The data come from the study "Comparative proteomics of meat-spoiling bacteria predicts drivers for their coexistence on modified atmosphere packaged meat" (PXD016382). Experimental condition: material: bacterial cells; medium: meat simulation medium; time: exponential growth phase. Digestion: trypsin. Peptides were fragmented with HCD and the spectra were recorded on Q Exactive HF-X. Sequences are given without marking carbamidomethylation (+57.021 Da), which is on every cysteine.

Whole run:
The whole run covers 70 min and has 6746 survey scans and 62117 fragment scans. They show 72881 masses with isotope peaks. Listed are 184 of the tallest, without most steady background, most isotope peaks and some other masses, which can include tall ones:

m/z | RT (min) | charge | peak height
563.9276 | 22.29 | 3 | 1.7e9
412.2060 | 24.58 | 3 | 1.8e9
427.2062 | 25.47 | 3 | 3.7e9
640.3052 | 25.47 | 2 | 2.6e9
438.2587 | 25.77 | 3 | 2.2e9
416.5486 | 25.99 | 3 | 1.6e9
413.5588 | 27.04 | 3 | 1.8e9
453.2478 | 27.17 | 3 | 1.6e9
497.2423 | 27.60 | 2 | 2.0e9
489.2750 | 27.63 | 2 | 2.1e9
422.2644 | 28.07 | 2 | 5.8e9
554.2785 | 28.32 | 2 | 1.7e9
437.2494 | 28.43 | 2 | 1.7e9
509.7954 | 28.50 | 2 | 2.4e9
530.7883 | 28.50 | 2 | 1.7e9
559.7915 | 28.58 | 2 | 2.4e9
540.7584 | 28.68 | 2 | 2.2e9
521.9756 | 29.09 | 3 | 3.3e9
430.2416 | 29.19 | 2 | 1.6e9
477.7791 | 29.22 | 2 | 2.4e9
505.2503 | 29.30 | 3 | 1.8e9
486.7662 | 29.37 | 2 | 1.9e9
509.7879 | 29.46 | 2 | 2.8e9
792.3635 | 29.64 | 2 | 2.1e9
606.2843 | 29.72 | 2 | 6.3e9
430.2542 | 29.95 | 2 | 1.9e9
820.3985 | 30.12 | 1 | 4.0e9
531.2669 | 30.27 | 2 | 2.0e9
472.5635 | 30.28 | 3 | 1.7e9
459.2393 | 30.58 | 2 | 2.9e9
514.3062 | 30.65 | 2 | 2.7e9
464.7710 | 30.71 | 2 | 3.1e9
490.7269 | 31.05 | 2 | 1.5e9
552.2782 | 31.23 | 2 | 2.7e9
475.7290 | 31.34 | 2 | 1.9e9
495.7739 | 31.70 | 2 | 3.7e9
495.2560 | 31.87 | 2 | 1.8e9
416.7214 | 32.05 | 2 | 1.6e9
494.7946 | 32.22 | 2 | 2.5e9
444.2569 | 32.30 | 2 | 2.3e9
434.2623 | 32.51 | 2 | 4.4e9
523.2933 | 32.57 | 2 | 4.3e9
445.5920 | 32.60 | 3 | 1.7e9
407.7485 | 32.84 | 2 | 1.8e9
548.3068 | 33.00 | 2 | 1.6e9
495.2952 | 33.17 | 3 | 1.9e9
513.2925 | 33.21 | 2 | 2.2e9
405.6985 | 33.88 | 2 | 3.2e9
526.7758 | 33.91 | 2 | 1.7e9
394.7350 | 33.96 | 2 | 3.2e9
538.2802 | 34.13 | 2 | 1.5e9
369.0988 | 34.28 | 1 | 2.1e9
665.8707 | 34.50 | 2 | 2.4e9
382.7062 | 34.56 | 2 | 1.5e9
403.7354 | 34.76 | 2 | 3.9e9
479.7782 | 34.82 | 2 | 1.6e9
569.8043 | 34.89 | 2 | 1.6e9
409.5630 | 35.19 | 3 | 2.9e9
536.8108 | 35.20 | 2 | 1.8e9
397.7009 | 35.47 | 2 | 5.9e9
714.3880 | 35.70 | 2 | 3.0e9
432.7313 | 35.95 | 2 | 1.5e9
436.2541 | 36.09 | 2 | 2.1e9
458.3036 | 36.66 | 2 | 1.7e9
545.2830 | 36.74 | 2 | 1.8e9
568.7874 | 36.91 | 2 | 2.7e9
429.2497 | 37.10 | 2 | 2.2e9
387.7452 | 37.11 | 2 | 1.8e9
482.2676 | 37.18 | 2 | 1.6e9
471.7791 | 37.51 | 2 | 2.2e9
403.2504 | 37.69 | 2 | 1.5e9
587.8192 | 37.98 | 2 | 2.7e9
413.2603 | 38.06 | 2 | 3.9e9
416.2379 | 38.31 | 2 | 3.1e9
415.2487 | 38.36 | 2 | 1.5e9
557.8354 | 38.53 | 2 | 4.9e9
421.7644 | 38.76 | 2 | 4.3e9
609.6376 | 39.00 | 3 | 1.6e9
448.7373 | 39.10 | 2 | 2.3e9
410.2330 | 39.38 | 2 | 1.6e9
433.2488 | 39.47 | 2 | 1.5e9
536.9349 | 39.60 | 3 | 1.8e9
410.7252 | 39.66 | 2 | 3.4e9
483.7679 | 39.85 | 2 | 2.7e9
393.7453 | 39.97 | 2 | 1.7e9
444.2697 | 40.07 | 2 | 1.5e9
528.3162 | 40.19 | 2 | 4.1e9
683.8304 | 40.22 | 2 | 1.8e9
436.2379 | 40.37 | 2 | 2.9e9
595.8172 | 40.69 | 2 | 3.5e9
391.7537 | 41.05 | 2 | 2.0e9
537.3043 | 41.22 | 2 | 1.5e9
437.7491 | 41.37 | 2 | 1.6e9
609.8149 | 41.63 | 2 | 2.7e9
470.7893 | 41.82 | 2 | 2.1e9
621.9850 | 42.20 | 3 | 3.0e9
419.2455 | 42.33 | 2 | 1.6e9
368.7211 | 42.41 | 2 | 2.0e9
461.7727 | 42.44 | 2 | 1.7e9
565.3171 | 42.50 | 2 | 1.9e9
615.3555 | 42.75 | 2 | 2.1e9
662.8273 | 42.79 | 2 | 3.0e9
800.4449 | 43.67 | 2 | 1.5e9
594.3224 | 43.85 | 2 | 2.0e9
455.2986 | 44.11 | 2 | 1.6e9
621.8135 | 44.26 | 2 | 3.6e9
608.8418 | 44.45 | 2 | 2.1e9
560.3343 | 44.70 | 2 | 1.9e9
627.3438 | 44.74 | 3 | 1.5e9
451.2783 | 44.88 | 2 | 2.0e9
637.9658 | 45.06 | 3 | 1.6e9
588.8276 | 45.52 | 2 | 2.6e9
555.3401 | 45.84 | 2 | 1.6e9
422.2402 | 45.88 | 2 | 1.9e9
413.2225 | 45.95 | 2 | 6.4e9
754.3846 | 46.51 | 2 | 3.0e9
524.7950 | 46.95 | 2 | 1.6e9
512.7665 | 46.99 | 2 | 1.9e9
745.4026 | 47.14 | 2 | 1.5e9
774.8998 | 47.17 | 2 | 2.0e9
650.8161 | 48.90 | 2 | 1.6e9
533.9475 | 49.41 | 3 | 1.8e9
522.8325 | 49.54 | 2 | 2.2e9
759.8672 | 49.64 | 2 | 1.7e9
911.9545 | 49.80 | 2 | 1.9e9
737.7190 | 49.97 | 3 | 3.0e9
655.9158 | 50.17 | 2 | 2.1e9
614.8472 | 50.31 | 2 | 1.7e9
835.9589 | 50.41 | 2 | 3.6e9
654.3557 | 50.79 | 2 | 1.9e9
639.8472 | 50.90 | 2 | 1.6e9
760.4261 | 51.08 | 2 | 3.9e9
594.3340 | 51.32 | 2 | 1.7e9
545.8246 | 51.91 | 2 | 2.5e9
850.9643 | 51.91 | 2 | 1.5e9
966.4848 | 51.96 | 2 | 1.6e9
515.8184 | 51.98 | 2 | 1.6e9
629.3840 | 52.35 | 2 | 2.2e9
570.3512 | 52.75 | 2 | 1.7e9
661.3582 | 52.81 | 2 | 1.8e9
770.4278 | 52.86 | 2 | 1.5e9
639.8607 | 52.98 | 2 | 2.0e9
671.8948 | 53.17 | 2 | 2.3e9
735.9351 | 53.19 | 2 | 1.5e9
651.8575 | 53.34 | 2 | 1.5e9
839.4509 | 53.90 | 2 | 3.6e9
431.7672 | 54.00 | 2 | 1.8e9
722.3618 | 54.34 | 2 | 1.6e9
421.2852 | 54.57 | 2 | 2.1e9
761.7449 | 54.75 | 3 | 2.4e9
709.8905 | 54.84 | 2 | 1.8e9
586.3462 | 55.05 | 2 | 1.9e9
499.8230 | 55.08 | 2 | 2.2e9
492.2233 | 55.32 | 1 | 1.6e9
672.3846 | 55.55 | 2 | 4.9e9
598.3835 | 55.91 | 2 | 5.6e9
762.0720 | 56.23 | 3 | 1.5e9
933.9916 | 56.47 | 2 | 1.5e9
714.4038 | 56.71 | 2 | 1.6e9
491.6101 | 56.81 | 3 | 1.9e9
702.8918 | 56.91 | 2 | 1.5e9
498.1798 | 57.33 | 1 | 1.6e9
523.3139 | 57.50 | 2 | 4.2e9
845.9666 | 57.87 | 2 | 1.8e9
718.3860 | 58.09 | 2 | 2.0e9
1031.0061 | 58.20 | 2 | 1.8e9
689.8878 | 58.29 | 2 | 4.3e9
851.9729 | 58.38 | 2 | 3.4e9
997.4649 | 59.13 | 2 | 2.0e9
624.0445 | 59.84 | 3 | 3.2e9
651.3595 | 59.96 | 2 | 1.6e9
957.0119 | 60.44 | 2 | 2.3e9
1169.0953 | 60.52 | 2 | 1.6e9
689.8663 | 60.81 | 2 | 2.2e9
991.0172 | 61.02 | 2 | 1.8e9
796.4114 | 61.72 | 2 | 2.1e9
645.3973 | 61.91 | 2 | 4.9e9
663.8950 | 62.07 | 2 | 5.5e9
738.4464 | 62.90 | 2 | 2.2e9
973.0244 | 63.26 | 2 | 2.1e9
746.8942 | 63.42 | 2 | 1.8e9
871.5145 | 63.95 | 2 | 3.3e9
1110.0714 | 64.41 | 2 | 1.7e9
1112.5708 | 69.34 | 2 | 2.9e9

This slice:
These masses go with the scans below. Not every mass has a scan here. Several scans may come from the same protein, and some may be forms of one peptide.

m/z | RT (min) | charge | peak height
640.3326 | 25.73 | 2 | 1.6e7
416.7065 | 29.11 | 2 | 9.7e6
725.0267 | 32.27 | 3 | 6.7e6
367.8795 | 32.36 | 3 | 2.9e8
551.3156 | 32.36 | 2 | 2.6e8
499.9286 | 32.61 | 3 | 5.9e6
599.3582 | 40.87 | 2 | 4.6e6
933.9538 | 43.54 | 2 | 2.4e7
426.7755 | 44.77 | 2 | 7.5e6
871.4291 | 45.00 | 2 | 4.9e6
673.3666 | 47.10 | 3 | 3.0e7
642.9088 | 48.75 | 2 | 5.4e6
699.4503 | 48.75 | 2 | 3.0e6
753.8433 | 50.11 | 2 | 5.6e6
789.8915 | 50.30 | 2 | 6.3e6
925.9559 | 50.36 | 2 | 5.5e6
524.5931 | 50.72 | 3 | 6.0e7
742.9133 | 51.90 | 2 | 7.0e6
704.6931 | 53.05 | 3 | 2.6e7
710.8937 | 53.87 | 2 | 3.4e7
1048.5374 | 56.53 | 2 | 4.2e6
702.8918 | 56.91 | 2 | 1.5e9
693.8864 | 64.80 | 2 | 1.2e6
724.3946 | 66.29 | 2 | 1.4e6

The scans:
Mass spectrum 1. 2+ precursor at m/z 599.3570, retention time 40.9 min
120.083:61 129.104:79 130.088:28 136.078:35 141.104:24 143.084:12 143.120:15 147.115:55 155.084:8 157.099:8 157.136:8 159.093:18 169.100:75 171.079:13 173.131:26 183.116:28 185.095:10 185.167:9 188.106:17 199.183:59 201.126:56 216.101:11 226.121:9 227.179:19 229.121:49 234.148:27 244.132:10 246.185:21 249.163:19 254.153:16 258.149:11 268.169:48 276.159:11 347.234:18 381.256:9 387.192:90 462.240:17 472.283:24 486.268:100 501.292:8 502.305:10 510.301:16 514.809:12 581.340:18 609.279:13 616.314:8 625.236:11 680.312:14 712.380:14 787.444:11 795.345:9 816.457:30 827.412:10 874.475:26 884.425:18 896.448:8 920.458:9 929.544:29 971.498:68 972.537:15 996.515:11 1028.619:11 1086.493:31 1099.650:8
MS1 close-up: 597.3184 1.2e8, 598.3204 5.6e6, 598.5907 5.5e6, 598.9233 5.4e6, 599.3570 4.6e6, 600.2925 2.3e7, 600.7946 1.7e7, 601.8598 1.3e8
Interpreted peaks:
* 147.12 = y1 +K
* 502.31 = y4 +NQL
* 486.27 = y8²⁺
* 227.18 = b2 +LL
* 130.09 = y1-NH3
* 199.18 = a2
Putative peptide: LLNNQINQLK (confidence 0.70); else other (confidence 0.30)
From: Cell-division initiation protein (CKN69_09265, A0A2R8A3W0), if the peptide is right

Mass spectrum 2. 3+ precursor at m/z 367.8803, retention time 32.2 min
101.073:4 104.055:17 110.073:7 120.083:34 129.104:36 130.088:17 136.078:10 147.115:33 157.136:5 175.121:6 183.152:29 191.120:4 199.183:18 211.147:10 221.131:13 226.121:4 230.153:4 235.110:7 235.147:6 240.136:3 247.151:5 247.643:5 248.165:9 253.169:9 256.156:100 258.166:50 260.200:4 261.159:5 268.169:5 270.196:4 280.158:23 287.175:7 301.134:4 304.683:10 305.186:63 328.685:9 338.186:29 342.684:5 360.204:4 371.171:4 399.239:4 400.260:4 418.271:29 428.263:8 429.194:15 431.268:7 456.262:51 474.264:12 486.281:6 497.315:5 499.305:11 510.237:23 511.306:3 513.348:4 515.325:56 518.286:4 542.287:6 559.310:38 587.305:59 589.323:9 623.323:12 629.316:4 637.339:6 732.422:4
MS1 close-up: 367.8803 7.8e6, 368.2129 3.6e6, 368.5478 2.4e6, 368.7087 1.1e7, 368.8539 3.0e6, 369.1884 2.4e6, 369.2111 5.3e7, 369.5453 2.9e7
Interpreted peaks:
* 147.12 = y1 +K
* 248.17 = y2 +T
* 305.19 = y3 +G
* 418.27 = y4 +I
* 515.33 = y5 +P
* 258.17 = y5²⁺
* 270.20 = b2 +LR
* 399.24 = b3 +E
* 456.26 = b4 +G
* 587.31 = b5 +M
* 342.68 = b6²⁺ +P
* 129.10 = y1-H2O
* 130.09 = y1-NH3
* 230.15 = y2-H2O
* 287.18 = y3-H2O
* 400.26 = y4-H2O
* 497.32 = y5-H2O
* 253.17 = b2-NH3
* 191.12 = b3-H2O²⁺
* 559.31 = a5
* 183.15 = internal-PI-CO
* 211.15 = internal-PI
* 268.17 = internal-PIG
* 104.06 = imm(M)
Putative peptide: LREGMPIGTK (confidence 0.99)
From: Large ribosomal subunit protein uL5 (rplE, A0A2R7ZU81)

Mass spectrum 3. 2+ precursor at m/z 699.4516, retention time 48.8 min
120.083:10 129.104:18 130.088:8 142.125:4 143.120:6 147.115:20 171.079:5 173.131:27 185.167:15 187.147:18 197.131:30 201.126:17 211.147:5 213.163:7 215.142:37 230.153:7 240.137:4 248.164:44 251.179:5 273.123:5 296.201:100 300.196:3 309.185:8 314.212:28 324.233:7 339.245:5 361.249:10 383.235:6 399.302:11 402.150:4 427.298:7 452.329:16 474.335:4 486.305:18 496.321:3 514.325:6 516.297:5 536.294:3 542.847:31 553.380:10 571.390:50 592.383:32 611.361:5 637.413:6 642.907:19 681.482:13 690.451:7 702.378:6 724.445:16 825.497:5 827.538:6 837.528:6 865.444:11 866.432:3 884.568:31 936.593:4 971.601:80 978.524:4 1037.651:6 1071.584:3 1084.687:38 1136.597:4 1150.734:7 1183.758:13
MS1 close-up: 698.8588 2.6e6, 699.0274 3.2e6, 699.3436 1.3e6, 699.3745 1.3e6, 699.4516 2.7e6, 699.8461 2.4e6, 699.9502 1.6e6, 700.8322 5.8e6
Interpreted peaks:
* 147.12 = y1 +K
* 248.16 = y2 +T
* 361.25 = y3 +I
* 474.34 = y4 +L
* 571.39 = y5 +P
* 884.57 = y8 +GQK
* 971.60 = y9 +S
* 486.31 = y9²⁺
* 1084.69 = y10 +I
* 542.85 = y10²⁺
* 1183.76 = y11 +V
* 592.38 = y11²⁺
* 642.91 = y12²⁺ +T
* 215.14 = b2 +LT
* 314.21 = b3 +V
* 427.30 = b4 +I
* 1037.65 = b10
* 1150.73 = b11 +I
* 129.10 = y1-H2O
* 130.09 = y1-NH3
* 230.15 = y2-H2O
* 553.38 = y5-H2O
* 681.48 = y6-H2O
* 197.13 = b2-H2O
* 296.20 = b3-H2O
* 496.32 = b5-H2O
* 187.15 = a2
* 399.30 = a4
* 690.45 = precursor-H2O²⁺
* 173.13 = internal-TV-CO
* 185.17 = internal-VI-CO
* 201.13 = internal-TV
* 211.15 = internal-PL
* 213.16 = internal-VI
* 273.12 = internal-SGQ
* 300.20 = internal-VIS
* 324.23 = internal-PLI
* 339.25 = internal-KPL
* 452.33 = internal-KPLI
Putative peptide: LTVISGQKPLITK (confidence 0.99)
From: Large ribosomal subunit protein uL5 (rplE, A0A2R7ZU81)

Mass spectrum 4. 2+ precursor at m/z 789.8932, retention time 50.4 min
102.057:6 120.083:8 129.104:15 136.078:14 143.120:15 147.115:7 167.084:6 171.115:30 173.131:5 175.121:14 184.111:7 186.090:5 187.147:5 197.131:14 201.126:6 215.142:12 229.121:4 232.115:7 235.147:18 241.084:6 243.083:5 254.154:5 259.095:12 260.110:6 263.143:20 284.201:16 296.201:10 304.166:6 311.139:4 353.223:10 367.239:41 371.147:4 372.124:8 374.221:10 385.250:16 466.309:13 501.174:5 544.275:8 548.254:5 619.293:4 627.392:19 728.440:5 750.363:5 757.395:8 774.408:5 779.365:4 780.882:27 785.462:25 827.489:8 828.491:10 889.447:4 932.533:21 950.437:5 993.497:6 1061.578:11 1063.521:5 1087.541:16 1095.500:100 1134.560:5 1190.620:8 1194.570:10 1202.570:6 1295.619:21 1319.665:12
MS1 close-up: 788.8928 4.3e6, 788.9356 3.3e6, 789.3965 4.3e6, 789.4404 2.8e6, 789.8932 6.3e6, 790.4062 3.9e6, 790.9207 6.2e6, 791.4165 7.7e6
Interpreted peaks:
* 175.12 = y1 +R
* 304.17 = y2 +E
* 627.39 = y5 +PLI
* 728.44 = y6 +T
* 785.46 = y7 +G
* 932.53 = y8 +F
* 1061.58 = y9 +E
* 1190.62 = y10 +E
* 1319.67 = y11 +E
* 260.11 = b2 +QM
* 243.08 = b2-NH3
* 371.15 = b3-H2O
* 372.12 = b3-NH3
* 501.17 = b4-NH3
* 232.12 = a2
* 780.88 = precursor-H2O²⁺
* 102.06 = imm(E)
* 120.08 = imm(F)
Putative peptide: QMEEEFGTPLIER (confidence 0.90)
From: LysR family transcriptional regulator (CKN69_09200, A0A2R8A3F6)

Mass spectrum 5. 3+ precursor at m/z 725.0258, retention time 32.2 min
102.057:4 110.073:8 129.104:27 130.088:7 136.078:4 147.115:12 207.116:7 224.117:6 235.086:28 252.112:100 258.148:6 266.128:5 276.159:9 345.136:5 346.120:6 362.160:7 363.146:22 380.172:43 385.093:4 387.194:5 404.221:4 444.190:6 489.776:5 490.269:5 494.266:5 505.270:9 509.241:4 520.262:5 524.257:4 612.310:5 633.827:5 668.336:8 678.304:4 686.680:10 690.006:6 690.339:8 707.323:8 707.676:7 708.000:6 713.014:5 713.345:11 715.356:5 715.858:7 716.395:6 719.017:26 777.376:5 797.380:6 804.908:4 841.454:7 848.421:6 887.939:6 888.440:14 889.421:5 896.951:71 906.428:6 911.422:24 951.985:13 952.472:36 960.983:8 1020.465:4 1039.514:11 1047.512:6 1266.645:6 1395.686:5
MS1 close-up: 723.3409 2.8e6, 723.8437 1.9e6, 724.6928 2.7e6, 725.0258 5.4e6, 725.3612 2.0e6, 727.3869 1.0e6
Interpreted peaks:
* 147.12 = y1 +K
* 276.16 = y2 +E
* 404.22 = y3 +Q
* 505.27 = y4 +T
* 668.34 = y5 +Y
* 797.38 = y6 +E
* 911.42 = y7 +N
* 1039.51 = y8 +K
* 520.26 = y8²⁺
* 1266.65 = y10 +NL
* 633.83 = y10²⁺
* 1395.69 = y11 +E
* 804.91 = y13²⁺ +NV
* 848.42 = y14²⁺ +S
* 896.95 = y15²⁺ +P
* 960.98 = y16²⁺ +Q
* 686.68 = y17³⁺ +H
* 252.11 = b2 +NH
* 380.17 = b3 +Q
* 678.30 = b6 +PSN
* 777.38 = b7 +V
* 906.43 = b8 +E
* 1020.47 = b9 +N
* 129.10 = y1-H2O
* 130.09 = y1-NH3
* 258.15 = y2-H2O
* 387.19 = y3-NH3
* 887.94 = y15-H2O²⁺
* 888.44 = y15-NH3²⁺
* 951.99 = y16-H2O²⁺
* 952.47 = y16-NH3²⁺
* 235.09 = b2-NH3
* 362.16 = b3-H2O
* 363.15 = b3-NH3
* 224.12 = a2
* 719.02 = precursor-NH3³⁺
* 266.13 = internal-HQ
* 102.06 = imm(E)
* 110.07 = imm(H)
* 136.08 = imm(Y)
Putative peptide: NHQPSNVENLKNEYTQEK with an M+1 precursor (confidence 0.99)
From: Cell-division initiation protein (CKN69_09265, A0A2R8A3W0)

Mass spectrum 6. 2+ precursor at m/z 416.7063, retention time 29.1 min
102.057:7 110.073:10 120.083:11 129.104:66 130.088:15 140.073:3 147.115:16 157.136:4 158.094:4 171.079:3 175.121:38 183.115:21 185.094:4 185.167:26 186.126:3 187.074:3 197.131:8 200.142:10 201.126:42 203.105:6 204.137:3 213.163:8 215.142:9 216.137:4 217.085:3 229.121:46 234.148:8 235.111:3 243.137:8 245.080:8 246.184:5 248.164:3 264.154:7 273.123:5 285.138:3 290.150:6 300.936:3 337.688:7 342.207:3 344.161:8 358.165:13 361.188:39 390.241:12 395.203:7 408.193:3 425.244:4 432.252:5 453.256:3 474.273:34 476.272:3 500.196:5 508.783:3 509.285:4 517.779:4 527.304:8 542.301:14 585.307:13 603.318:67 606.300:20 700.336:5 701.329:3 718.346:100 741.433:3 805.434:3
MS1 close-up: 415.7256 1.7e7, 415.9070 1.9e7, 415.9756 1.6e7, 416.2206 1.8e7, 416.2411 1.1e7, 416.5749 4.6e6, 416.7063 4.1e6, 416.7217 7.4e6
Interpreted peaks:
* 147.12 = y1 +K
* 234.15 = y2 +S
* 390.24 = y4 +GV
* 527.30 = y5 +H
* 264.15 = y5²⁺
* 337.69 = y6²⁺ +F
* 500.20 = b4
* 129.10 = y1-H2O
* 130.09 = y1-NH3
* 216.14 = y2-H2O
* 408.19 = precursor-NH3²⁺
* 110.07 = imm(H)
* 120.08 = imm(F)
Putative peptide: [Carbamyl]-DFHGVSK (confidence 0.35); else other (confidence 0.65)
From: Large ribosomal subunit protein uL5 (rplE, A0A2R7ZU81), if the peptide is right

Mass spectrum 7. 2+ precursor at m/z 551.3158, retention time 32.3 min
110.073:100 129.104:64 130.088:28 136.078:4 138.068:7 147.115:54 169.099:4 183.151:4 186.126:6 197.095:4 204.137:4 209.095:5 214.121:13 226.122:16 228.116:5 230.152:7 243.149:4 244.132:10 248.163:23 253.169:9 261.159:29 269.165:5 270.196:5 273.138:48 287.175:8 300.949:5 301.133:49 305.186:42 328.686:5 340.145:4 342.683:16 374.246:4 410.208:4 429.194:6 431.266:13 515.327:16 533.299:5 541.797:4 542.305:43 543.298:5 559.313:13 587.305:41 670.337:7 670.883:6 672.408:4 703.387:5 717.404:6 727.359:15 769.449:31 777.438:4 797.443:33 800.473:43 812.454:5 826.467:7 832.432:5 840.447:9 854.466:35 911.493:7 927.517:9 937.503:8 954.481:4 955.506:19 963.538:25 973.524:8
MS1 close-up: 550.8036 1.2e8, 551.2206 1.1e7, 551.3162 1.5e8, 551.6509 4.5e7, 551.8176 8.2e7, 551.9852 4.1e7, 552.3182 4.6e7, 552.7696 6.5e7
The same neutral mass as scan 2, at another charge and at about the same time. Recurring here: scan 2's b2, b5, b6²⁺, y1, y2, y3 and y5.
Interpreted peaks:
* 147.12 = y1 +K
* 248.16 = y2 +T
* 305.19 = y3 +G
* 515.33 = y5 +PI
* 703.39 = y7 +GM
* 832.43 = y8 +E
* 270.20 = b2 +LR
* 587.31 = b5 +EGM
* 342.68 = b6²⁺ +P
* 797.44 = b7 +I
* 854.47 = b8 +G
* 955.51 = b9 +T
* 129.10 = y1-H2O
* 130.09 = y1-NH3
* 230.15 = y2-H2O
* 287.18 = y3-H2O
* 253.17 = b2-NH3
* 937.50 = b9-H2O
* 559.31 = a5
* 769.45 = a7
* 826.47 = a8
* 927.52 = a9
* 542.31 = precursor-H2O²⁺
Putative peptide: LREGMPIGTK (confidence 0.99)
From: Large ribosomal subunit protein uL5 (rplE, A0A2R7ZU81)
Looks chimeric with: HYGALQGLNK (2+, m/z 550.80): y2 261.16, b2 301.13, y3 374.25, b4 429.19, y4 431.27, b6 670.34, y6 672.41, b7 727.36, y8 800.47, b8 840.45, y9 963.54

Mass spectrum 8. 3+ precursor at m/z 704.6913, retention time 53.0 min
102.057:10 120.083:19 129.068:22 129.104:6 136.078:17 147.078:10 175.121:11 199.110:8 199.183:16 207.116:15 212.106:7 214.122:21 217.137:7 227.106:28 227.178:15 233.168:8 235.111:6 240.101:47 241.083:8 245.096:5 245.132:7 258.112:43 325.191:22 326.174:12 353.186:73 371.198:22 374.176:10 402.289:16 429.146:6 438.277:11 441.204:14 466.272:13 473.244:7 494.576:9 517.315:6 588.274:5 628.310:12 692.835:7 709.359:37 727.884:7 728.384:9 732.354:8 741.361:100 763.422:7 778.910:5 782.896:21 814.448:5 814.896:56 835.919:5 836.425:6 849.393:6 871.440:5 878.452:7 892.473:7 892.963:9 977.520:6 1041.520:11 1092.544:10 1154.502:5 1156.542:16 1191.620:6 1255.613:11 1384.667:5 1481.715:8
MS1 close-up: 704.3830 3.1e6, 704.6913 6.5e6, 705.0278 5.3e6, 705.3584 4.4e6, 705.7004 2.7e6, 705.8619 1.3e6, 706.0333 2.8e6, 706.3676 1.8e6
Interpreted peaks:
* 175.12 = y1 +R
* 402.29 = y3 +KV
* 517.32 = y4 +D
* 763.42 = y6 +M[Oxidation]V
* 878.45 = y7 +D
* 1041.52 = y8 +Y
* 1156.54 = y9 +D
* 1255.61 = y10 +V
* 628.31 = y10²⁺
* 1384.67 = y11 +E
* 692.84 = y11²⁺
* 1481.72 = y12 +P
* 741.36 = y12²⁺
* 814.90 = y13²⁺ +F
* 871.44 = y14²⁺ +I
* 258.11 = b2 +EQ
* 371.20 = b3 +L
* 814.45 = y7-CH4SO
* 977.52 = y8-CH4SO
* 1092.54 = y9-CH4SO
* 1191.62 = y10-CH4SO
* 709.36 = y12-CH4SO²⁺
* 732.35 = y12-H2O²⁺
* 782.90 = y13-CH4SO²⁺
* 240.10 = b2-H2O
* 241.08 = b2-NH3
* 353.19 = b3-H2O
* 466.27 = b4-H2O
* 102.06 = a1
* 199.11 = internal-PE-CO
* 199.18 = internal-LI-CO
* 217.14 = internal-FP-CO
* 227.11 = internal-PE
* 227.18 = internal-LI
* 245.13 = internal-FP
* 326.17 = internal-PEV
* 374.18 = internal-FPE
* 441.20 = internal-PEVD
* 473.24 = internal-FPEV
* 120.08 = imm(F)
* 136.08 = imm(Y)
Putative peptide: EQLIFPEVDYDM[Oxidation]VDKVR (confidence 0.99)
From: Large ribosomal subunit protein uL5 (rplE, A0A2R7ZU81)

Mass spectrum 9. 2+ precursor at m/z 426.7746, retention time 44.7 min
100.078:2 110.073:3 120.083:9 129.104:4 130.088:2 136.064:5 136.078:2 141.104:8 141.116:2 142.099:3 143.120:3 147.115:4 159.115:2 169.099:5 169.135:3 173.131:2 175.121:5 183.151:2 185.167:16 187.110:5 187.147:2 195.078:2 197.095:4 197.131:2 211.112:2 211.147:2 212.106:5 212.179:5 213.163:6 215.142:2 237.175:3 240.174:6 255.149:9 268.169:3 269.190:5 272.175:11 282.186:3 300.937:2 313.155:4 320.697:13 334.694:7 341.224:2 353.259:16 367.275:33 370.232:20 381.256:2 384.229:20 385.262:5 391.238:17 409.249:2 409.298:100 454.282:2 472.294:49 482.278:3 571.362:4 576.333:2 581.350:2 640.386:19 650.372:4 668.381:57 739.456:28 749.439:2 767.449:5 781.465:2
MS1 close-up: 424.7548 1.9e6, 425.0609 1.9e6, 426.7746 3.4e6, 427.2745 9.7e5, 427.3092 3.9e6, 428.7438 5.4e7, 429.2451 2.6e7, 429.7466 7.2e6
Interpreted peaks:
* 175.12 = y1 +R
* 272.18 = y2 +P
* 385.26 = y3 +L
* 472.29 = y4 +S
* 571.36 = y5 +V
* 640.39 = y6 +S[Dehydrated]
* 320.70 = y6²⁺
* 739.46 = y7 +V
* 370.23 = y7²⁺
* 213.16 = b2 +LV
* 282.19 = b3 +S[Dehydrated]
* 381.26 = b4 +V
* 255.15 = y2-NH3
* 454.28 = y4-H2O
* 185.17 = a2
* 353.26 = a4
* 268.17 = internal-VS[Dehydrated]V
Putative peptide: LVS[Dehydrated]VSLPR (confidence 0.90)
From: Large ribosomal subunit protein uL5 (rplE, A0A2R7ZU81)

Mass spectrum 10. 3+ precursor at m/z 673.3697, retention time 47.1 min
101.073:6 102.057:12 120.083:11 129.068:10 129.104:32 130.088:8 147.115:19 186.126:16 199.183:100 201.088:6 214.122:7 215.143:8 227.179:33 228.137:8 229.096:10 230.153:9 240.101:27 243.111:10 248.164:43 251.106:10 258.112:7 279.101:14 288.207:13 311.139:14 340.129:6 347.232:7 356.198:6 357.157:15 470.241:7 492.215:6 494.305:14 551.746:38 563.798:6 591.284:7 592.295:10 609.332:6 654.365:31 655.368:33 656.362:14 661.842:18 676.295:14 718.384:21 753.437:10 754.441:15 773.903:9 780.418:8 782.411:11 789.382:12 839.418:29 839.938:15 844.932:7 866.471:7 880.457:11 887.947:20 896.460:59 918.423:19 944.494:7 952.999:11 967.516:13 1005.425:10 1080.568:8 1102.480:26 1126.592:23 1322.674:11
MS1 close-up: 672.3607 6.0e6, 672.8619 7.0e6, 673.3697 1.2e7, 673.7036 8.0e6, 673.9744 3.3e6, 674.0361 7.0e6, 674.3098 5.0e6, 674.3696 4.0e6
Interpreted peaks:
* 147.12 = y1 +K
* 248.16 = y2 +T
* 347.23 = y3 +V
* 494.31 = y4 +F
* 609.33 = y5 +D
* 1080.57 = y9
* 1322.67 = y11 +NQ
* 661.84 = y11²⁺
* 718.38 = y12²⁺ +I
* 782.41 = y13²⁺ +Q
* 896.46 = y15²⁺ +NN
* 953.00 = y16²⁺ +L
* 227.18 = b2 +LL
* 129.10 = y1-H2O
* 130.09 = y1-NH3
* 230.15 = y2-H2O
* 773.90 = y13-NH3²⁺
* 887.95 = y15-NH3²⁺
* 944.49 = y16-NH3²⁺
* 199.18 = a2
* 228.14 = internal-LN
* 229.10 = internal-NN
* 243.11 = internal-NQ
* 356.20 = internal-NQI
* 357.16 = internal-NNQ
* 470.24 = internal-LNNQ
* 101.07 = imm(Q)
* 120.08 = imm(F)
Putative peptide: LLNNQINQLKDDDFVTK (confidence 0.90)
From: Cell-division initiation protein (CKN69_09265, A0A2R8A3W0)
Looks chimeric with: DYVNVVPPGDIR (2+, m/z 672.36): b2 279.10, y2 288.21, b4 492.22, b5 591.28, y6 654.37, y7 753.44

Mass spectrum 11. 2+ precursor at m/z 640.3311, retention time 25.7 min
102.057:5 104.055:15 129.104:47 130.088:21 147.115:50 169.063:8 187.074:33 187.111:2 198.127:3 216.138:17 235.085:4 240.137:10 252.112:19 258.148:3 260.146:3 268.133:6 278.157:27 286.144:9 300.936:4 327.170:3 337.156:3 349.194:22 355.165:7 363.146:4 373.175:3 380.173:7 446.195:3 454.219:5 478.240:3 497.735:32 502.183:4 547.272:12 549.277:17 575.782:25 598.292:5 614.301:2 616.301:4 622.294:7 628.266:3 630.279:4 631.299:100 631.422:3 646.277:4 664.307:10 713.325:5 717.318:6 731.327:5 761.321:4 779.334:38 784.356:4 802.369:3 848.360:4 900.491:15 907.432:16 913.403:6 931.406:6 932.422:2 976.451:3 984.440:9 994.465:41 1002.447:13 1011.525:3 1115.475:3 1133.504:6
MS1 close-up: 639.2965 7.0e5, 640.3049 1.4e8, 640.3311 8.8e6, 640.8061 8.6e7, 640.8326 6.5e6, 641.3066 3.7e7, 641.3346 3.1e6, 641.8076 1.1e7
Interpreted peaks: none made
Putative peptide: no confident match

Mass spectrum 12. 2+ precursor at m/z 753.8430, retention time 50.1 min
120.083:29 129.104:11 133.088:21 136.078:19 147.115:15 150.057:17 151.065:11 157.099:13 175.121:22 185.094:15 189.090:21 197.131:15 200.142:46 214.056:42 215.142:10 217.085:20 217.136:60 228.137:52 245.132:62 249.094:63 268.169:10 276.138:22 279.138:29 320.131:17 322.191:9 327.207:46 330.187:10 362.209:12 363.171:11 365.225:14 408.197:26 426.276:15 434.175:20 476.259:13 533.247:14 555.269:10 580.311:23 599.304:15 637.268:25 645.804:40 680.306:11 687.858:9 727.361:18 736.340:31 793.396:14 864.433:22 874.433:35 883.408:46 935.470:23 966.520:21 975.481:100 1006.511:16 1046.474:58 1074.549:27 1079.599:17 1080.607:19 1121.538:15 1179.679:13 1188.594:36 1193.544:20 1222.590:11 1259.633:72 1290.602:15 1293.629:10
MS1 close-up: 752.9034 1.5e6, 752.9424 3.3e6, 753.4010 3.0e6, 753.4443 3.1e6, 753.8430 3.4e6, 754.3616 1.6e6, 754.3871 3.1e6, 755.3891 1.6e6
Interpreted peaks:
* 147.12 = y1 +K
* 362.21 = y4 +GSA
* 637.27 = y6 +CD
* 736.34 = y7 +V
* 883.41 = y8 +F
* 1046.47 = y9 +Y
* 1193.54 = y10 +F
* 1290.60 = y11 +P
* 645.80 = y11²⁺
* 217.09 = b2 +SE
* 129.10 = y1-H2O
* 200.14 = y2-H2O
* 189.09 = a2
* 408.20 = internal-PFY
* 555.27 = internal-PFYF
* 120.08 = imm(F)
* 136.08 = imm(Y)
Putative peptide: SEPFYFVCDGSAK (confidence 0.99)
From: LysR family transcriptional regulator (CKN69_09200, A0A2R8A3F6)
Looks chimeric with: LTATDAAAINEFDR (2+, m/z 754.38): y1 175.12, b2 215.14, y5 680.31, y6 793.40, y7 864.43, y8 935.47, y9 1006.51, y10 1121.54, y11 1222.59, y12 1293.63

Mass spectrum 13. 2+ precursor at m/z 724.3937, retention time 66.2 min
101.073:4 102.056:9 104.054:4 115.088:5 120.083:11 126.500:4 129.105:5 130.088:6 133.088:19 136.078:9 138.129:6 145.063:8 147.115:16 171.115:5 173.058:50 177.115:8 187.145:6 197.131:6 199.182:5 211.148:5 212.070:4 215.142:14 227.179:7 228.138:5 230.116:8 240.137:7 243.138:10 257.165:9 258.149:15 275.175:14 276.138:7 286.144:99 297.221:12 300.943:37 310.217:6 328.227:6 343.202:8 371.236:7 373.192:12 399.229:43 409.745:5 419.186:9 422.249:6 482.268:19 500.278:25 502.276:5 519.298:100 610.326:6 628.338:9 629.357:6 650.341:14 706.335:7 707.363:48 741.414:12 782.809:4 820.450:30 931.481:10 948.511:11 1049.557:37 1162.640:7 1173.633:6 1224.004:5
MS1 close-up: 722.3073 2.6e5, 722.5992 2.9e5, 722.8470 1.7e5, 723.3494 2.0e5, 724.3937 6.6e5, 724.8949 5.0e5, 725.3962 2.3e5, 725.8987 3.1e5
Interpreted peaks:
* 147.12 = y1 +K
* 275.18 = y2 +Q
* 422.25 = y3 +F
* 519.30 = y4 +P
* 650.34 = y5 +M
* 707.36 = y6 +G
* 820.45 = y7 +L
* 948.51 = y8 +Q
* 1049.56 = y9 +T
* 1162.64 = y10 +L
* 173.06 = b1 +[Carbamyl]-E
* 286.14 = b2 +L
* 399.23 = b3 +L
* 500.28 = b4 +T
* 628.34 = b5 +Q
* 129.11 = y1-H2O
* 130.09 = y1-NH3
* 257.17 = y2-H2O
* 502.28 = y4-NH3
* 931.48 = y8-NH3
* 629.36 = y11-H2O²⁺
* 482.27 = b4-H2O
* 610.33 = b5-H2O
* 145.06 = a1
* 258.15 = a2
* 371.24 = a3
* 171.12 = internal-LG
* 187.15 = internal-LT-CO
* 197.13 = internal-LT-H2O
* 199.18 = internal-LL-CO
* 215.14 = internal-LT
* 227.18 = internal-LL
* 230.12 = internal-TQ
* 276.14 = internal-FQ
* 310.22 = internal-LLT-H2O
* 328.23 = internal-LLT
* 343.20 = internal-LTQ
* 373.19 = internal-PFQ
* 101.07 = imm(Q)
* 102.06 = imm(E)
* 104.05 = imm(M)
* 120.08 = imm(F)
Putative peptide: [Carbamyl]-ELLTQLGMPFQK (confidence 0.90)
From: Large ribosomal subunit protein uL5 (rplE, A0A2R7ZU81)

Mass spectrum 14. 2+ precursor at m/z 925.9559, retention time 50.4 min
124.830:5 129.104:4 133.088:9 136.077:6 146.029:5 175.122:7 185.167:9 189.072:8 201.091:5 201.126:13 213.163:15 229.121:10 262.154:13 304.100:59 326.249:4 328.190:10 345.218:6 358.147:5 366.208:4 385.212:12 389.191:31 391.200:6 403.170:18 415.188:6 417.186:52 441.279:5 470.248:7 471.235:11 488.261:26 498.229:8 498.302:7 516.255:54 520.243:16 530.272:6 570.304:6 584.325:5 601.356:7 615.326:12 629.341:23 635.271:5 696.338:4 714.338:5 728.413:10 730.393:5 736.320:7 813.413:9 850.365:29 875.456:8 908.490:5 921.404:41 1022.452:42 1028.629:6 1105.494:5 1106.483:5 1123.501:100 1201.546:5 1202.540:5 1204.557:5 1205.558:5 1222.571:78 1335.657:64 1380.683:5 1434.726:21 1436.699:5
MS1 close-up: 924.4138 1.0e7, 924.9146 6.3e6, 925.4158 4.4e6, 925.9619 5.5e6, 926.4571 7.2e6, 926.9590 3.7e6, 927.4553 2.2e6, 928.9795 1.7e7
Interpreted peaks:
* 175.12 = y1 +R
* 262.15 = y2 +S
* 391.20 = y3 +E
* 520.24 = y4 +E
* 635.27 = y5 +D
* 736.32 = y6 +T
* 850.37 = y7 +N
* 921.40 = y8 +A
* 1022.45 = y9 +T
* 1123.50 = y10 +T
* 1222.57 = y11 +V
* 1335.66 = y12 +I
* 1434.73 = y13 +V
* 189.07 = b2 +GM
* 304.10 = b3 +D
* 417.19 = b4 +I
* 516.26 = b5 +V
* 629.34 = b6 +I
* 728.41 = b7 +V
* 1105.49 = y10-H2O
* 1106.48 = y10-NH3
* 1204.56 = y11-H2O
* 389.19 = a4
* 488.26 = a5
* 185.17 = internal-IV-CO
* 201.13 = internal-VT
* 213.16 = internal-IV
* 229.12 = internal-DI
* 326.25 = internal-IVI
* 328.19 = internal-DIV
* 441.28 = internal-DIVI
* 1205.56 = y11-H2O+i
Putative peptide: GMDIVIVTTANTDEESR (confidence 0.99)
From: Large ribosomal subunit protein uL5 (rplE, A0A2R7ZU81)

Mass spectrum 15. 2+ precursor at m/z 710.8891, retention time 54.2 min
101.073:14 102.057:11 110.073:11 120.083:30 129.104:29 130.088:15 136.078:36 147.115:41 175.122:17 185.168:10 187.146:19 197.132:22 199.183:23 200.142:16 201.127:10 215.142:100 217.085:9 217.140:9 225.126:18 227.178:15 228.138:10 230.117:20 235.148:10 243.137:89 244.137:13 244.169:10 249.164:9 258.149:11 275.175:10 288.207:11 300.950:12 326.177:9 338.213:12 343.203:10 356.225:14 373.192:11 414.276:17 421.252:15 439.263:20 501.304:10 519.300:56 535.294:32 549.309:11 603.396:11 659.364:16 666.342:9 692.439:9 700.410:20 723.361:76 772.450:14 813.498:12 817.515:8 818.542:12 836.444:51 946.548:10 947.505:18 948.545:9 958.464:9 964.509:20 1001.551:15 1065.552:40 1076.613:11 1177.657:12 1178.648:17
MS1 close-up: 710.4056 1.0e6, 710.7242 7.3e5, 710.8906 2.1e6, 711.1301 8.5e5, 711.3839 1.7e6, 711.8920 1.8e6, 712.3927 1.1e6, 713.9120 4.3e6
Against scan 13, the neutral mass is about 27.01 Da lighter. The peaks in common include scan 13's y1, y2 and y4.
Interpreted peaks:
* 147.12 = y1 +K
* 275.18 = y2 +Q
* 519.30 = y4 +PF
* 666.34 = y5 +M[Oxidation]
* 723.36 = y6 +G
* 836.44 = y7 +L
* 964.51 = y8 +Q
* 1065.55 = y9 +T
* 1178.65 = y10 +L
* 243.14 = b2 +EL
* 356.23 = b3 +L
* 129.10 = y1-H2O
* 130.09 = y1-NH3
* 258.15 = y2-NH3
* 659.36 = y6-CH4SO
* 772.45 = y7-CH4SO
* 1001.55 = y9-CH4SO
* 225.13 = b2-H2O
* 338.21 = b3-H2O
* 439.26 = b4-H2O
* 102.06 = a1
* 215.14 = a2
* 199.18 = internal-LL-CO
* 227.18 = internal-LL
* 230.12 = internal-TQ
* 343.20 = internal-LTQ
* 373.19 = internal-PFQ
* 101.07 = imm(Q)
* 120.08 = imm(F)
Putative peptide: ELLTQLGM[Oxidation]PFQK (confidence 0.99)
From: Large ribosomal subunit protein uL5 (rplE, A0A2R7ZU81)

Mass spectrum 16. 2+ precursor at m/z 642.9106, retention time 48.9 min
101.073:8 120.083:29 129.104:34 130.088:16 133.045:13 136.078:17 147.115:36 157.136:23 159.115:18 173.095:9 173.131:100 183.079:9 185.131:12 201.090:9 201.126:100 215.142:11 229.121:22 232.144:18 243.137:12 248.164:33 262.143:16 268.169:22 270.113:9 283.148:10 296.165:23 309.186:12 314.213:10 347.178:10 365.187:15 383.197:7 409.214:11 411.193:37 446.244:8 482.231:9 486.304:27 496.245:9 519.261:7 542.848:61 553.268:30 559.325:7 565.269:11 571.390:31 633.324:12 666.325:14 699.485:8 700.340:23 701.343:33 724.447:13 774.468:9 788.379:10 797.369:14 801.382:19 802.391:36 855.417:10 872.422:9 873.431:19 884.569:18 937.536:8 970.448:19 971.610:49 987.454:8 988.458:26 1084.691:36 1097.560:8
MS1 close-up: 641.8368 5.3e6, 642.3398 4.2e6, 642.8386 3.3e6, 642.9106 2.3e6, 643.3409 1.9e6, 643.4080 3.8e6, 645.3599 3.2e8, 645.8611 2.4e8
Relative to scan 3, the neutral mass is about 113.08 Da lighter. The two peak together, so the shorter may have broken off the longer in the ion source. Recurring here: that scan's y1, y2, y5, y8, y9, y9²⁺, y10 and y10²⁺. Shifted by that mass: that scan's b3 to 201.13 (b2 here), b4 to 314.21 (b3 here).
Interpreted peaks:
* 147.12 = y1 +K
* 248.16 = y2 +T
* 571.39 = y5 +PLI
* 699.49 = y6 +K
* 884.57 = y8 +GQ
* 971.61 = y9 +S
* 486.30 = y9²⁺
* 1084.69 = y10 +I
* 542.85 = y10²⁺
* 201.13 = b2 +TV
* 314.21 = b3 +I
* 129.10 = y1-H2O
* 130.09 = y1-NH3
* 173.13 = a2
* 101.07 = imm(Q)
Putative peptide: TVISGQKPLITK (confidence 0.99)
From: Large ribosomal subunit protein uL5 (rplE, A0A2R7ZU81)

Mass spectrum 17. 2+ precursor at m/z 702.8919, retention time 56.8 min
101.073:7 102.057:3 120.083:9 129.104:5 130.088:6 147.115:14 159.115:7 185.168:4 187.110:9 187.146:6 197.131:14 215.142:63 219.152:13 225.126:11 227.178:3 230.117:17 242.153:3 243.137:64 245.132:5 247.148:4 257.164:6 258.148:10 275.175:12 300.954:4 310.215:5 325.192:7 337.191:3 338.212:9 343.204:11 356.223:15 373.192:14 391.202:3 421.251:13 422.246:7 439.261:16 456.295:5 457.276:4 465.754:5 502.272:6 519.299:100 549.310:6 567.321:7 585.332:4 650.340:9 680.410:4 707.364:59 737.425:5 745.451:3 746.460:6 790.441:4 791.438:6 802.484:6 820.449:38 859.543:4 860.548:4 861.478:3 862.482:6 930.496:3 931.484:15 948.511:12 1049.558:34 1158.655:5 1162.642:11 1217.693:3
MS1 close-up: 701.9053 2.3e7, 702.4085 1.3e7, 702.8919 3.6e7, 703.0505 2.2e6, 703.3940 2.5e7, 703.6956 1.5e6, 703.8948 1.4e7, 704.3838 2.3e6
Compared with scan 15, the neutral mass is about 15.99 Da lighter. Recurring here: scan 15's b2, b3, y1, y2 and y4. Moved by the same mass: that scan's y5 to 650.34, y6 to 707.36, y7 to 820.45, y8 to 948.51, y9 to 1049.56.
Interpreted peaks:
* 147.12 = y1 +K
* 275.18 = y2 +Q
* 422.25 = y3 +F
* 519.30 = y4 +P
* 650.34 = y5 +M
* 707.36 = y6 +G
* 820.45 = y7 +L
* 948.51 = y8 +Q
* 1049.56 = y9 +T
* 1162.64 = y10 +L
* 243.14 = b2 +EL
* 356.22 = b3 +L
* 457.28 = b4 +T
* 585.33 = b5 +Q
* 129.10 = y1-H2O
* 130.09 = y1-NH3
* 257.16 = y2-H2O
* 258.15 = y2-NH3
* 502.27 = y4-NH3
* 931.48 = y8-NH3
* 225.13 = b2-H2O
* 338.21 = b3-H2O
* 439.26 = b4-H2O
* 567.32 = b5-H2O
* 680.41 = b6-H2O
* 737.43 = b7-H2O
* 102.06 = a1
* 215.14 = a2
* 227.18 = internal-LL
* 230.12 = internal-TQ
* 242.15 = internal-QL
* 245.13 = internal-PF
* 325.19 = internal-LTQ-H2O
* 343.20 = internal-LTQ
* 373.19 = internal-PFQ
* 101.07 = imm(Q)
* 120.08 = imm(F)
Putative peptide: ELLTQLGMPFQK (confidence 0.99)
From: Large ribosomal subunit protein uL5 (rplE, A0A2R7ZU81)

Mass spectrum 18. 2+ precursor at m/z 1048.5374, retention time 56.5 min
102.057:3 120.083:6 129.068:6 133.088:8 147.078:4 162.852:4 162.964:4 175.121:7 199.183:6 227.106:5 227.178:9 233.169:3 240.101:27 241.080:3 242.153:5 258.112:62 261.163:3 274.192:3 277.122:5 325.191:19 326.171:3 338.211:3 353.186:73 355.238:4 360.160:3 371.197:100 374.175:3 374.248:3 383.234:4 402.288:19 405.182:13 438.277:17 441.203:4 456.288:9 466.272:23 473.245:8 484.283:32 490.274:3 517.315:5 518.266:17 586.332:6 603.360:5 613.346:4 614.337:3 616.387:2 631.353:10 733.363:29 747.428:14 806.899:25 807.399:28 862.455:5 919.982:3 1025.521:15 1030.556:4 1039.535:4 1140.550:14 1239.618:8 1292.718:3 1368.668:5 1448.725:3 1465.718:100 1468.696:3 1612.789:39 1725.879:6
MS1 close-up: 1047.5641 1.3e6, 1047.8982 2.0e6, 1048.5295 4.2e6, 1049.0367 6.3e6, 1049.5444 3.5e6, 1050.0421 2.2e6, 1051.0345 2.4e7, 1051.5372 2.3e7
Relative to scan 8, the neutral mass is about 15.99 Da lighter. The peaks in common include scan 8's b2, b3, y1, y3 and y4. Moved by the same mass: scan 8's y6 to 747.43, y7 to 862.46, y8 to 1025.52, y9 to 1140.55, y10 to 1239.62.
Interpreted peaks:
* 175.12 = y1 +R
* 274.19 = y2 +V
* 402.29 = y3 +K
* 517.32 = y4 +D
* 616.39 = y5 +V
* 747.43 = y6 +M
* 862.46 = y7 +D
* 1025.52 = y8 +Y
* 1140.55 = y9 +D
* 1239.62 = y10 +V
* 1368.67 = y11 +E
* 1465.72 = y12 +P
* 733.36 = y12²⁺
* 1612.79 = y13 +F
* 806.90 = y13²⁺
* 1725.88 = y14 +I
* 919.98 = y15²⁺ +L
* 258.11 = b2 +EQ
* 371.20 = b3 +L
* 484.28 = b4 +I
* 631.35 = b5 +F
* 240.10 = b2-H2O
* 353.19 = b3-H2O
* 466.27 = b4-H2O
* 613.35 = b5-H2O
* 102.06 = a1
* 456.29 = a4
* 603.36 = a5
* 1039.54 = precursor-H2O²⁺
* 199.18 = internal-LI-CO
* 227.11 = internal-PE
* 227.18 = internal-LI
* 233.17 = internal-IF-CO
* 242.15 = internal-QL
* 261.16 = internal-IF
* 355.24 = internal-QLI
* 374.18 = internal-FPE
* 374.25 = internal-LIF
* 441.20 = internal-PEVD
* 473.25 = internal-FPEV
* 120.08 = imm(F)
* 807.40 = y13²⁺+i
Putative peptide: EQLIFPEVDYDMVDKVR (confidence 0.99)
From: Large ribosomal subunit protein uL5 (rplE, A0A2R7ZU81)

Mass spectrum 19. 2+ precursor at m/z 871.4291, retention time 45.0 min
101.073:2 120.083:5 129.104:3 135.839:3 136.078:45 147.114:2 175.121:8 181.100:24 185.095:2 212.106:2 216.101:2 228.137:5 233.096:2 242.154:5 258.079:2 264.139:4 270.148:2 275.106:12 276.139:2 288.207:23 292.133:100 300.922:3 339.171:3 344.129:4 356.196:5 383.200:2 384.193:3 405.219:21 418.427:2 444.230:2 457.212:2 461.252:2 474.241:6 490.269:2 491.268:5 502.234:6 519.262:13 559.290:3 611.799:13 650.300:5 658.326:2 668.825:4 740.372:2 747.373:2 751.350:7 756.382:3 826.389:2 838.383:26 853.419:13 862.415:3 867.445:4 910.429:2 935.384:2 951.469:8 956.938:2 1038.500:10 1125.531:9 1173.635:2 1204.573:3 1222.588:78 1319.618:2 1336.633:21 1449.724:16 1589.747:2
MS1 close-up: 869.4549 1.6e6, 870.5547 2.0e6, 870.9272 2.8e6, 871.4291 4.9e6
Interpreted peaks:
* 175.12 = y1 +R
* 288.21 = y2 +I
* 490.27 = y4 +SD
* 650.30 = y5 +C
* 751.35 = y6 +T
* 838.38 = y7 +S
* 951.47 = y8 +I
* 1038.50 = y9 +S
* 1125.53 = y10 +S
* 1222.59 = y11 +P
* 611.80 = y11²⁺
* 1336.63 = y12 +N
* 668.83 = y12²⁺
* 1449.72 = y13 +L
* 292.13 = b2 +YQ
* 405.22 = b3 +L
* 519.26 = b4 +N
* 1204.57 = y11-H2O
* 1319.62 = y12-NH3
* 275.11 = b2-NH3
* 502.23 = b4-NH3
* 264.14 = a2
* 491.27 = a4
* 862.42 = precursor-NH3²⁺
* 185.10 = internal-PS
* 212.11 = internal-NP
* 228.14 = internal-LN
* 242.15 = internal-QL
* 356.20 = internal-QLN
* 101.07 = imm(Q)
* 136.08 = imm(Y)
Putative peptide: YQLNPSSISTCSDIR with an M+1 precursor (confidence 0.99)
From: LysR family transcriptional regulator (CKN69_09200, A0A2R8A3F6)

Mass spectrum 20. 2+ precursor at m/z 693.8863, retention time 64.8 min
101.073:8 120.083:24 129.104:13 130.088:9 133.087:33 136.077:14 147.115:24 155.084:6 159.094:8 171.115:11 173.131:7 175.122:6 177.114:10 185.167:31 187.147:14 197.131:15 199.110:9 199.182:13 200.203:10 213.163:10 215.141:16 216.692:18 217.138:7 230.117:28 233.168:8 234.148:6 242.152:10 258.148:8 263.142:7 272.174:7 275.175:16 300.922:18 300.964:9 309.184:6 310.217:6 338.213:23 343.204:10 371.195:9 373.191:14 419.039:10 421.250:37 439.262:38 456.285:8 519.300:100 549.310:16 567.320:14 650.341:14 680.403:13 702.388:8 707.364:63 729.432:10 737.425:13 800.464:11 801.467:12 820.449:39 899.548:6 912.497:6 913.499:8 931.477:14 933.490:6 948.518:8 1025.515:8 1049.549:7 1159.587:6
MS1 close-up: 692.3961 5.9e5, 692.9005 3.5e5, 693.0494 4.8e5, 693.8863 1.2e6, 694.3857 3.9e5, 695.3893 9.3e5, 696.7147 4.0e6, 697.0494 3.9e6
Relative to scan 17, this peptide measures about 18.01 Da lighter. Shared peaks include scan 17's y1, y2, y4, y5, y6, y7, y8 and y9. Shifted by that mass: that scan's b3 to 338.21, b4 to 439.26, b5 to 567.32.
Interpreted peaks:
* 147.12 = y1 +K
* 275.18 = y2 +Q
* 519.30 = y4 +PF
* 650.34 = y5 +M
* 707.36 = y6 +G
* 820.45 = y7 +L
* 948.52 = y8 +Q
* 1049.55 = y9 +T
* 338.21 = b3 +[Glu->pyro-Glu]-ELL
* 439.26 = b4 +T
* 567.32 = b5 +Q
* 680.40 = b6 +L
* 737.43 = b7 +G
* 129.10 = y1-H2O
* 130.09 = y1-NH3
* 258.15 = y2-NH3
* 931.48 = y8-NH3
* 421.25 = b4-H2O
* 549.31 = b5-H2O
* 197.13 = a2
* 310.22 = a3
* 171.12 = internal-LG
* 187.15 = internal-LT-CO
* 215.14 = internal-LT
* 230.12 = internal-TQ
* 242.15 = internal-QL
* 343.20 = internal-LTQ
* 373.19 = internal-PFQ
* 456.29 = internal-LLTQ
* 101.07 = imm(Q)
* 120.08 = imm(F)
Putative peptide: [Glu->pyro-Glu]-ELLTQLGMPFQK (confidence 0.75); else other (confidence 0.25)
From: Large ribosomal subunit protein uL5 (rplE, A0A2R7ZU81), if the peptide is right

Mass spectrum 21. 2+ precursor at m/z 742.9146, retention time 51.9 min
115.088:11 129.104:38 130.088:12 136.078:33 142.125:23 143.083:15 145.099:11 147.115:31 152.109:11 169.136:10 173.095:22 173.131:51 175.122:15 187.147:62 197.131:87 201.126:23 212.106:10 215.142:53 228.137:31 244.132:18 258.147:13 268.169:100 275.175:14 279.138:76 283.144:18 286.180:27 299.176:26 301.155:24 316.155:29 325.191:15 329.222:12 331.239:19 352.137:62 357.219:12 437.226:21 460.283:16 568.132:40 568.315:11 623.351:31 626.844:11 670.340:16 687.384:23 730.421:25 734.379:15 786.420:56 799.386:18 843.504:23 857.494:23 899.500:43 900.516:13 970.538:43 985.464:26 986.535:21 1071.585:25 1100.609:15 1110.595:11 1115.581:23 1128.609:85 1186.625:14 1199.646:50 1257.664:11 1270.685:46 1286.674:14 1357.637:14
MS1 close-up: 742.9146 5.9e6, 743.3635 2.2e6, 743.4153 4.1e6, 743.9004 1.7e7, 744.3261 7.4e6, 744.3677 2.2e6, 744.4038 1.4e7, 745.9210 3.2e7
Interpreted peaks:
* 147.12 = y1 +K
* 331.24 = y3 +AL
* 460.28 = y4 +E
* 623.35 = y5 +Y
* 786.42 = y6 +Y
* 899.50 = y7 +L
* 970.54 = y8 +A
* 1071.59 = y9 +T
* 1128.61 = y10 +G
* 1199.65 = y11 +A
* 1270.69 = y12 +A
* 215.14 = b2 +LT
* 286.18 = b3 +A
* 357.22 = b4 +A
* 129.10 = y1-H2O
* 130.09 = y1-NH3
* 1110.60 = y10-H2O
* 626.84 = y12-H2O²⁺
* 197.13 = b2-H2O
* 268.17 = b3-H2O
* 568.32 = b7-H2O
* 187.15 = a2
* 329.22 = a4
* 115.09 = internal-AA-CO
* 143.08 = internal-AA
* 145.10 = internal-TA-CO
* 173.10 = internal-TA
* 244.13 = internal-TAA
* 301.16 = internal-TAAG
* 136.08 = imm(Y)
Putative peptide: LTAAGTALYYEALK (confidence 0.99)
From: LysR family transcriptional regulator (CKN69_09200, A0A2R8A3F6)
Looks chimeric with: LNAAEEAVQEAAIR (2+, m/z 742.90): y1 175.12, b2 228.14, b3 299.18, y6 687.38, y8 857.49, y9 986.54, y10 1115.58, y11 1186.63, y12 1257.66

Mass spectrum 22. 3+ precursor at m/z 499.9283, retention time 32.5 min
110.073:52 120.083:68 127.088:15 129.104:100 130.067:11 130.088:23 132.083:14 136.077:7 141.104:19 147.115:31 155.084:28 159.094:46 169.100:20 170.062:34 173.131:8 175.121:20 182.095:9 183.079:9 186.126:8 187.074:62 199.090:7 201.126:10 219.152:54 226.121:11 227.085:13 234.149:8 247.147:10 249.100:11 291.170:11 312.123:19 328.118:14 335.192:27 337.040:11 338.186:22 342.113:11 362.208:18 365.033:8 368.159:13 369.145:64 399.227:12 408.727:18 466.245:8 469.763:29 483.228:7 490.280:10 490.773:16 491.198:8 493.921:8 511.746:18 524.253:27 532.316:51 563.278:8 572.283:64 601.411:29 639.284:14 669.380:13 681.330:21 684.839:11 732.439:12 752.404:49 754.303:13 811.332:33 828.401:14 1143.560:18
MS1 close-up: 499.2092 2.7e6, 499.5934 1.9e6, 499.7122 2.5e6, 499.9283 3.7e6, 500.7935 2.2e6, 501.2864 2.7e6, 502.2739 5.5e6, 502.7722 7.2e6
Interpreted peaks:
* 147.12 = y1 +K
* 234.15 = y2 +S
* 291.17 = y3 +G
* 362.21 = y4 +A
* 532.32 = y6 +GI
* 669.38 = y7 +H
* 335.19 = y7²⁺
* 408.73 = y8²⁺ +F
* 466.25 = y9²⁺ +D
* 1143.56 = y11 +PD
* 572.28 = y11²⁺
* 684.84 = y14²⁺ +GPA
* 186.13 = b2 +KG
* 681.33 = b7
* 828.40 = b8 +F
* 511.75 = b10²⁺ +HG
* 129.10 = y1-H2O
* 130.09 = y1-NH3
* 563.28 = y11-H2O²⁺
* 169.10 = b2-NH3
* 493.92 = precursor-NH3³⁺
* 226.12 = internal-GPA
* 328.12 = internal-PDD
* 110.07 = imm(H)
* 120.08 = imm(F)
Putative peptide: KGPAPDDFHGIAGSK with an M+1 precursor (confidence 0.99)
From: LysR family transcriptional regulator (CKN69_09200, A0A2R8A3F6)

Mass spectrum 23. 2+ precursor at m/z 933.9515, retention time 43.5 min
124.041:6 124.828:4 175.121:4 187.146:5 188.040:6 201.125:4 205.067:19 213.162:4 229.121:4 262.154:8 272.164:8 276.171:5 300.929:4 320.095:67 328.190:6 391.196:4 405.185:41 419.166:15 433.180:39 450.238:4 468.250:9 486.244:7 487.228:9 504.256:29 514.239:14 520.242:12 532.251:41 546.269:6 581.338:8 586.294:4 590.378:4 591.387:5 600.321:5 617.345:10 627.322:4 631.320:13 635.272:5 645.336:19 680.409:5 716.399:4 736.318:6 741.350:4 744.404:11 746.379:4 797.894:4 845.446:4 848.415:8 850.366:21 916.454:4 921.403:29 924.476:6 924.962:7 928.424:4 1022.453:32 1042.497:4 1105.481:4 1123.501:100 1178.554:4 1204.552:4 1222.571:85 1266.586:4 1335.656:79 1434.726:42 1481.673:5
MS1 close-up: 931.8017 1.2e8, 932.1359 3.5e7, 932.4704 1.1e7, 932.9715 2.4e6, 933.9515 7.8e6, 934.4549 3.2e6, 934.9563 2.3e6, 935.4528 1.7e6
Relative to scan 14, this peptide measures about 15.99 Da heavier. Shared peaks include scan 14's y6, y7, y8, y9, y10, y11, y12 and y13. Shifted by that mass: that scan's b2 to 205.07, b3 to 320.10, b4 to 433.18, b5 to 532.25, b6 to 645.34.
Interpreted peaks:
* 175.12 = y1 +R
* 262.15 = y2 +S
* 391.20 = y3 +E
* 520.24 = y4 +E
* 635.27 = y5 +D
* 736.32 = y6 +T
* 850.37 = y7 +N
* 921.40 = y8 +A
* 1022.45 = y9 +T
* 1123.50 = y10 +T
* 1222.57 = y11 +V
* 1335.66 = y12 +I
* 1434.73 = y13 +V
* 205.07 = b2 +GM[Oxidation]
* 320.10 = b3 +D
* 433.18 = b4 +I
* 532.25 = b5 +V
* 645.34 = b6 +I
* 744.40 = b7 +V
* 1105.48 = y10-H2O
* 1204.55 = y11-H2O
* 468.25 = b5-CH4SO
* 514.24 = b5-H2O
* 581.34 = b6-CH4SO
* 627.32 = b6-H2O
* 680.41 = b7-CH4SO
* 405.19 = a4
* 504.26 = a5
* 617.35 = a6
* 201.13 = internal-VT
* 213.16 = internal-IV
* 229.12 = internal-DI
* 328.19 = internal-DIV
Putative peptide: GM[Oxidation]DIVIVTTANTDEESR (confidence 0.99)
From: Large ribosomal subunit protein uL5 (rplE, A0A2R7ZU81)

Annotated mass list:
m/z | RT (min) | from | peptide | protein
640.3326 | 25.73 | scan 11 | not assigned | -
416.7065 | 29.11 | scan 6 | [Carbamyl]-DFHGVSK (only a guess) | rplE, if the peptide is right
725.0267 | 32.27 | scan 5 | NHQPSNVENLKNEYTQEK with an M+1 precursor | Cell-division initiation protein (A0A2R8A3W0)
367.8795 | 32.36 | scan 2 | LREGMPIGTK | rplE
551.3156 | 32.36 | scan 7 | LREGMPIGTK | rplE
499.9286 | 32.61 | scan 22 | KGPAPDDFHGIAGSK with an M+1 precursor | LysR family transcriptional regulator (A0A2R8A3F6)
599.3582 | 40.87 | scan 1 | LLNNQINQLK (uncertain) | Cell-division initiation protein (A0A2R8A3W0), if the peptide is right
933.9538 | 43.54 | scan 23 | GM[Oxidation]DIVIVTTANTDEESR | rplE
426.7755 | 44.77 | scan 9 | LVS[Dehydrated]VSLPR | rplE
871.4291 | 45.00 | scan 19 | YQLNPSSISTCSDIR with an M+1 precursor | LysR family transcriptional regulator (A0A2R8A3F6)
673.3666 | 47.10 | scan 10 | LLNNQINQLKDDDFVTK | Cell-division initiation protein (A0A2R8A3W0)
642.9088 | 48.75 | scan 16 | TVISGQKPLITK | rplE
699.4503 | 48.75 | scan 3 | LTVISGQKPLITK | rplE
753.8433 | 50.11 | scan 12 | SEPFYFVCDGSAK | LysR family transcriptional regulator (A0A2R8A3F6)
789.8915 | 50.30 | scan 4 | QMEEEFGTPLIER | LysR family transcriptional regulator (A0A2R8A3F6)
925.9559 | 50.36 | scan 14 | GMDIVIVTTANTDEESR | rplE
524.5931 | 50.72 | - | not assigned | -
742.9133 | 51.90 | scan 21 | LTAAGTALYYEALK | LysR family transcriptional regulator (A0A2R8A3F6)
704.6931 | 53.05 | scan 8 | EQLIFPEVDYDM[Oxidation]VDKVR | rplE
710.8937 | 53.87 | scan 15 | ELLTQLGM[Oxidation]PFQK | rplE
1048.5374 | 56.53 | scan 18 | EQLIFPEVDYDMVDKVR | rplE
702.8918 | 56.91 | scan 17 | ELLTQLGMPFQK | rplE
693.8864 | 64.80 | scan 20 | [Glu->pyro-Glu]-ELLTQLGMPFQK (uncertain) | rplE, if the peptide is right
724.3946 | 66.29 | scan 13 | [Carbamyl]-ELLTQLGMPFQK | rplE

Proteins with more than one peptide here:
- Scans 2, 3, 7, 8, 9, 13, 14, 15, 16, 17, 18 and 23: 7 peptides of Large ribosomal subunit protein uL5 (rplE, A0A2R7ZU81). These scans cover residues 57-69, 79-88, 103-110 and 134-179 of its 179 residues. Scans 6 and 20 may belong here too.
- Scans 4, 12, 19, 21 and 22: 5 peptides of LysR family transcriptional regulator (CKN69_09200, A0A2R8A3F6). These scans cover residues 38-50, 57-70, 161-188 and 210-224 of its 290 residues.
- Scans 5 and 10: 2 peptides of Cell-division initiation protein (CKN69_09265, A0A2R8A3W0). These scans cover residues 5-22 and 88-104 of its 160 residues. Scan 1 may belong here too.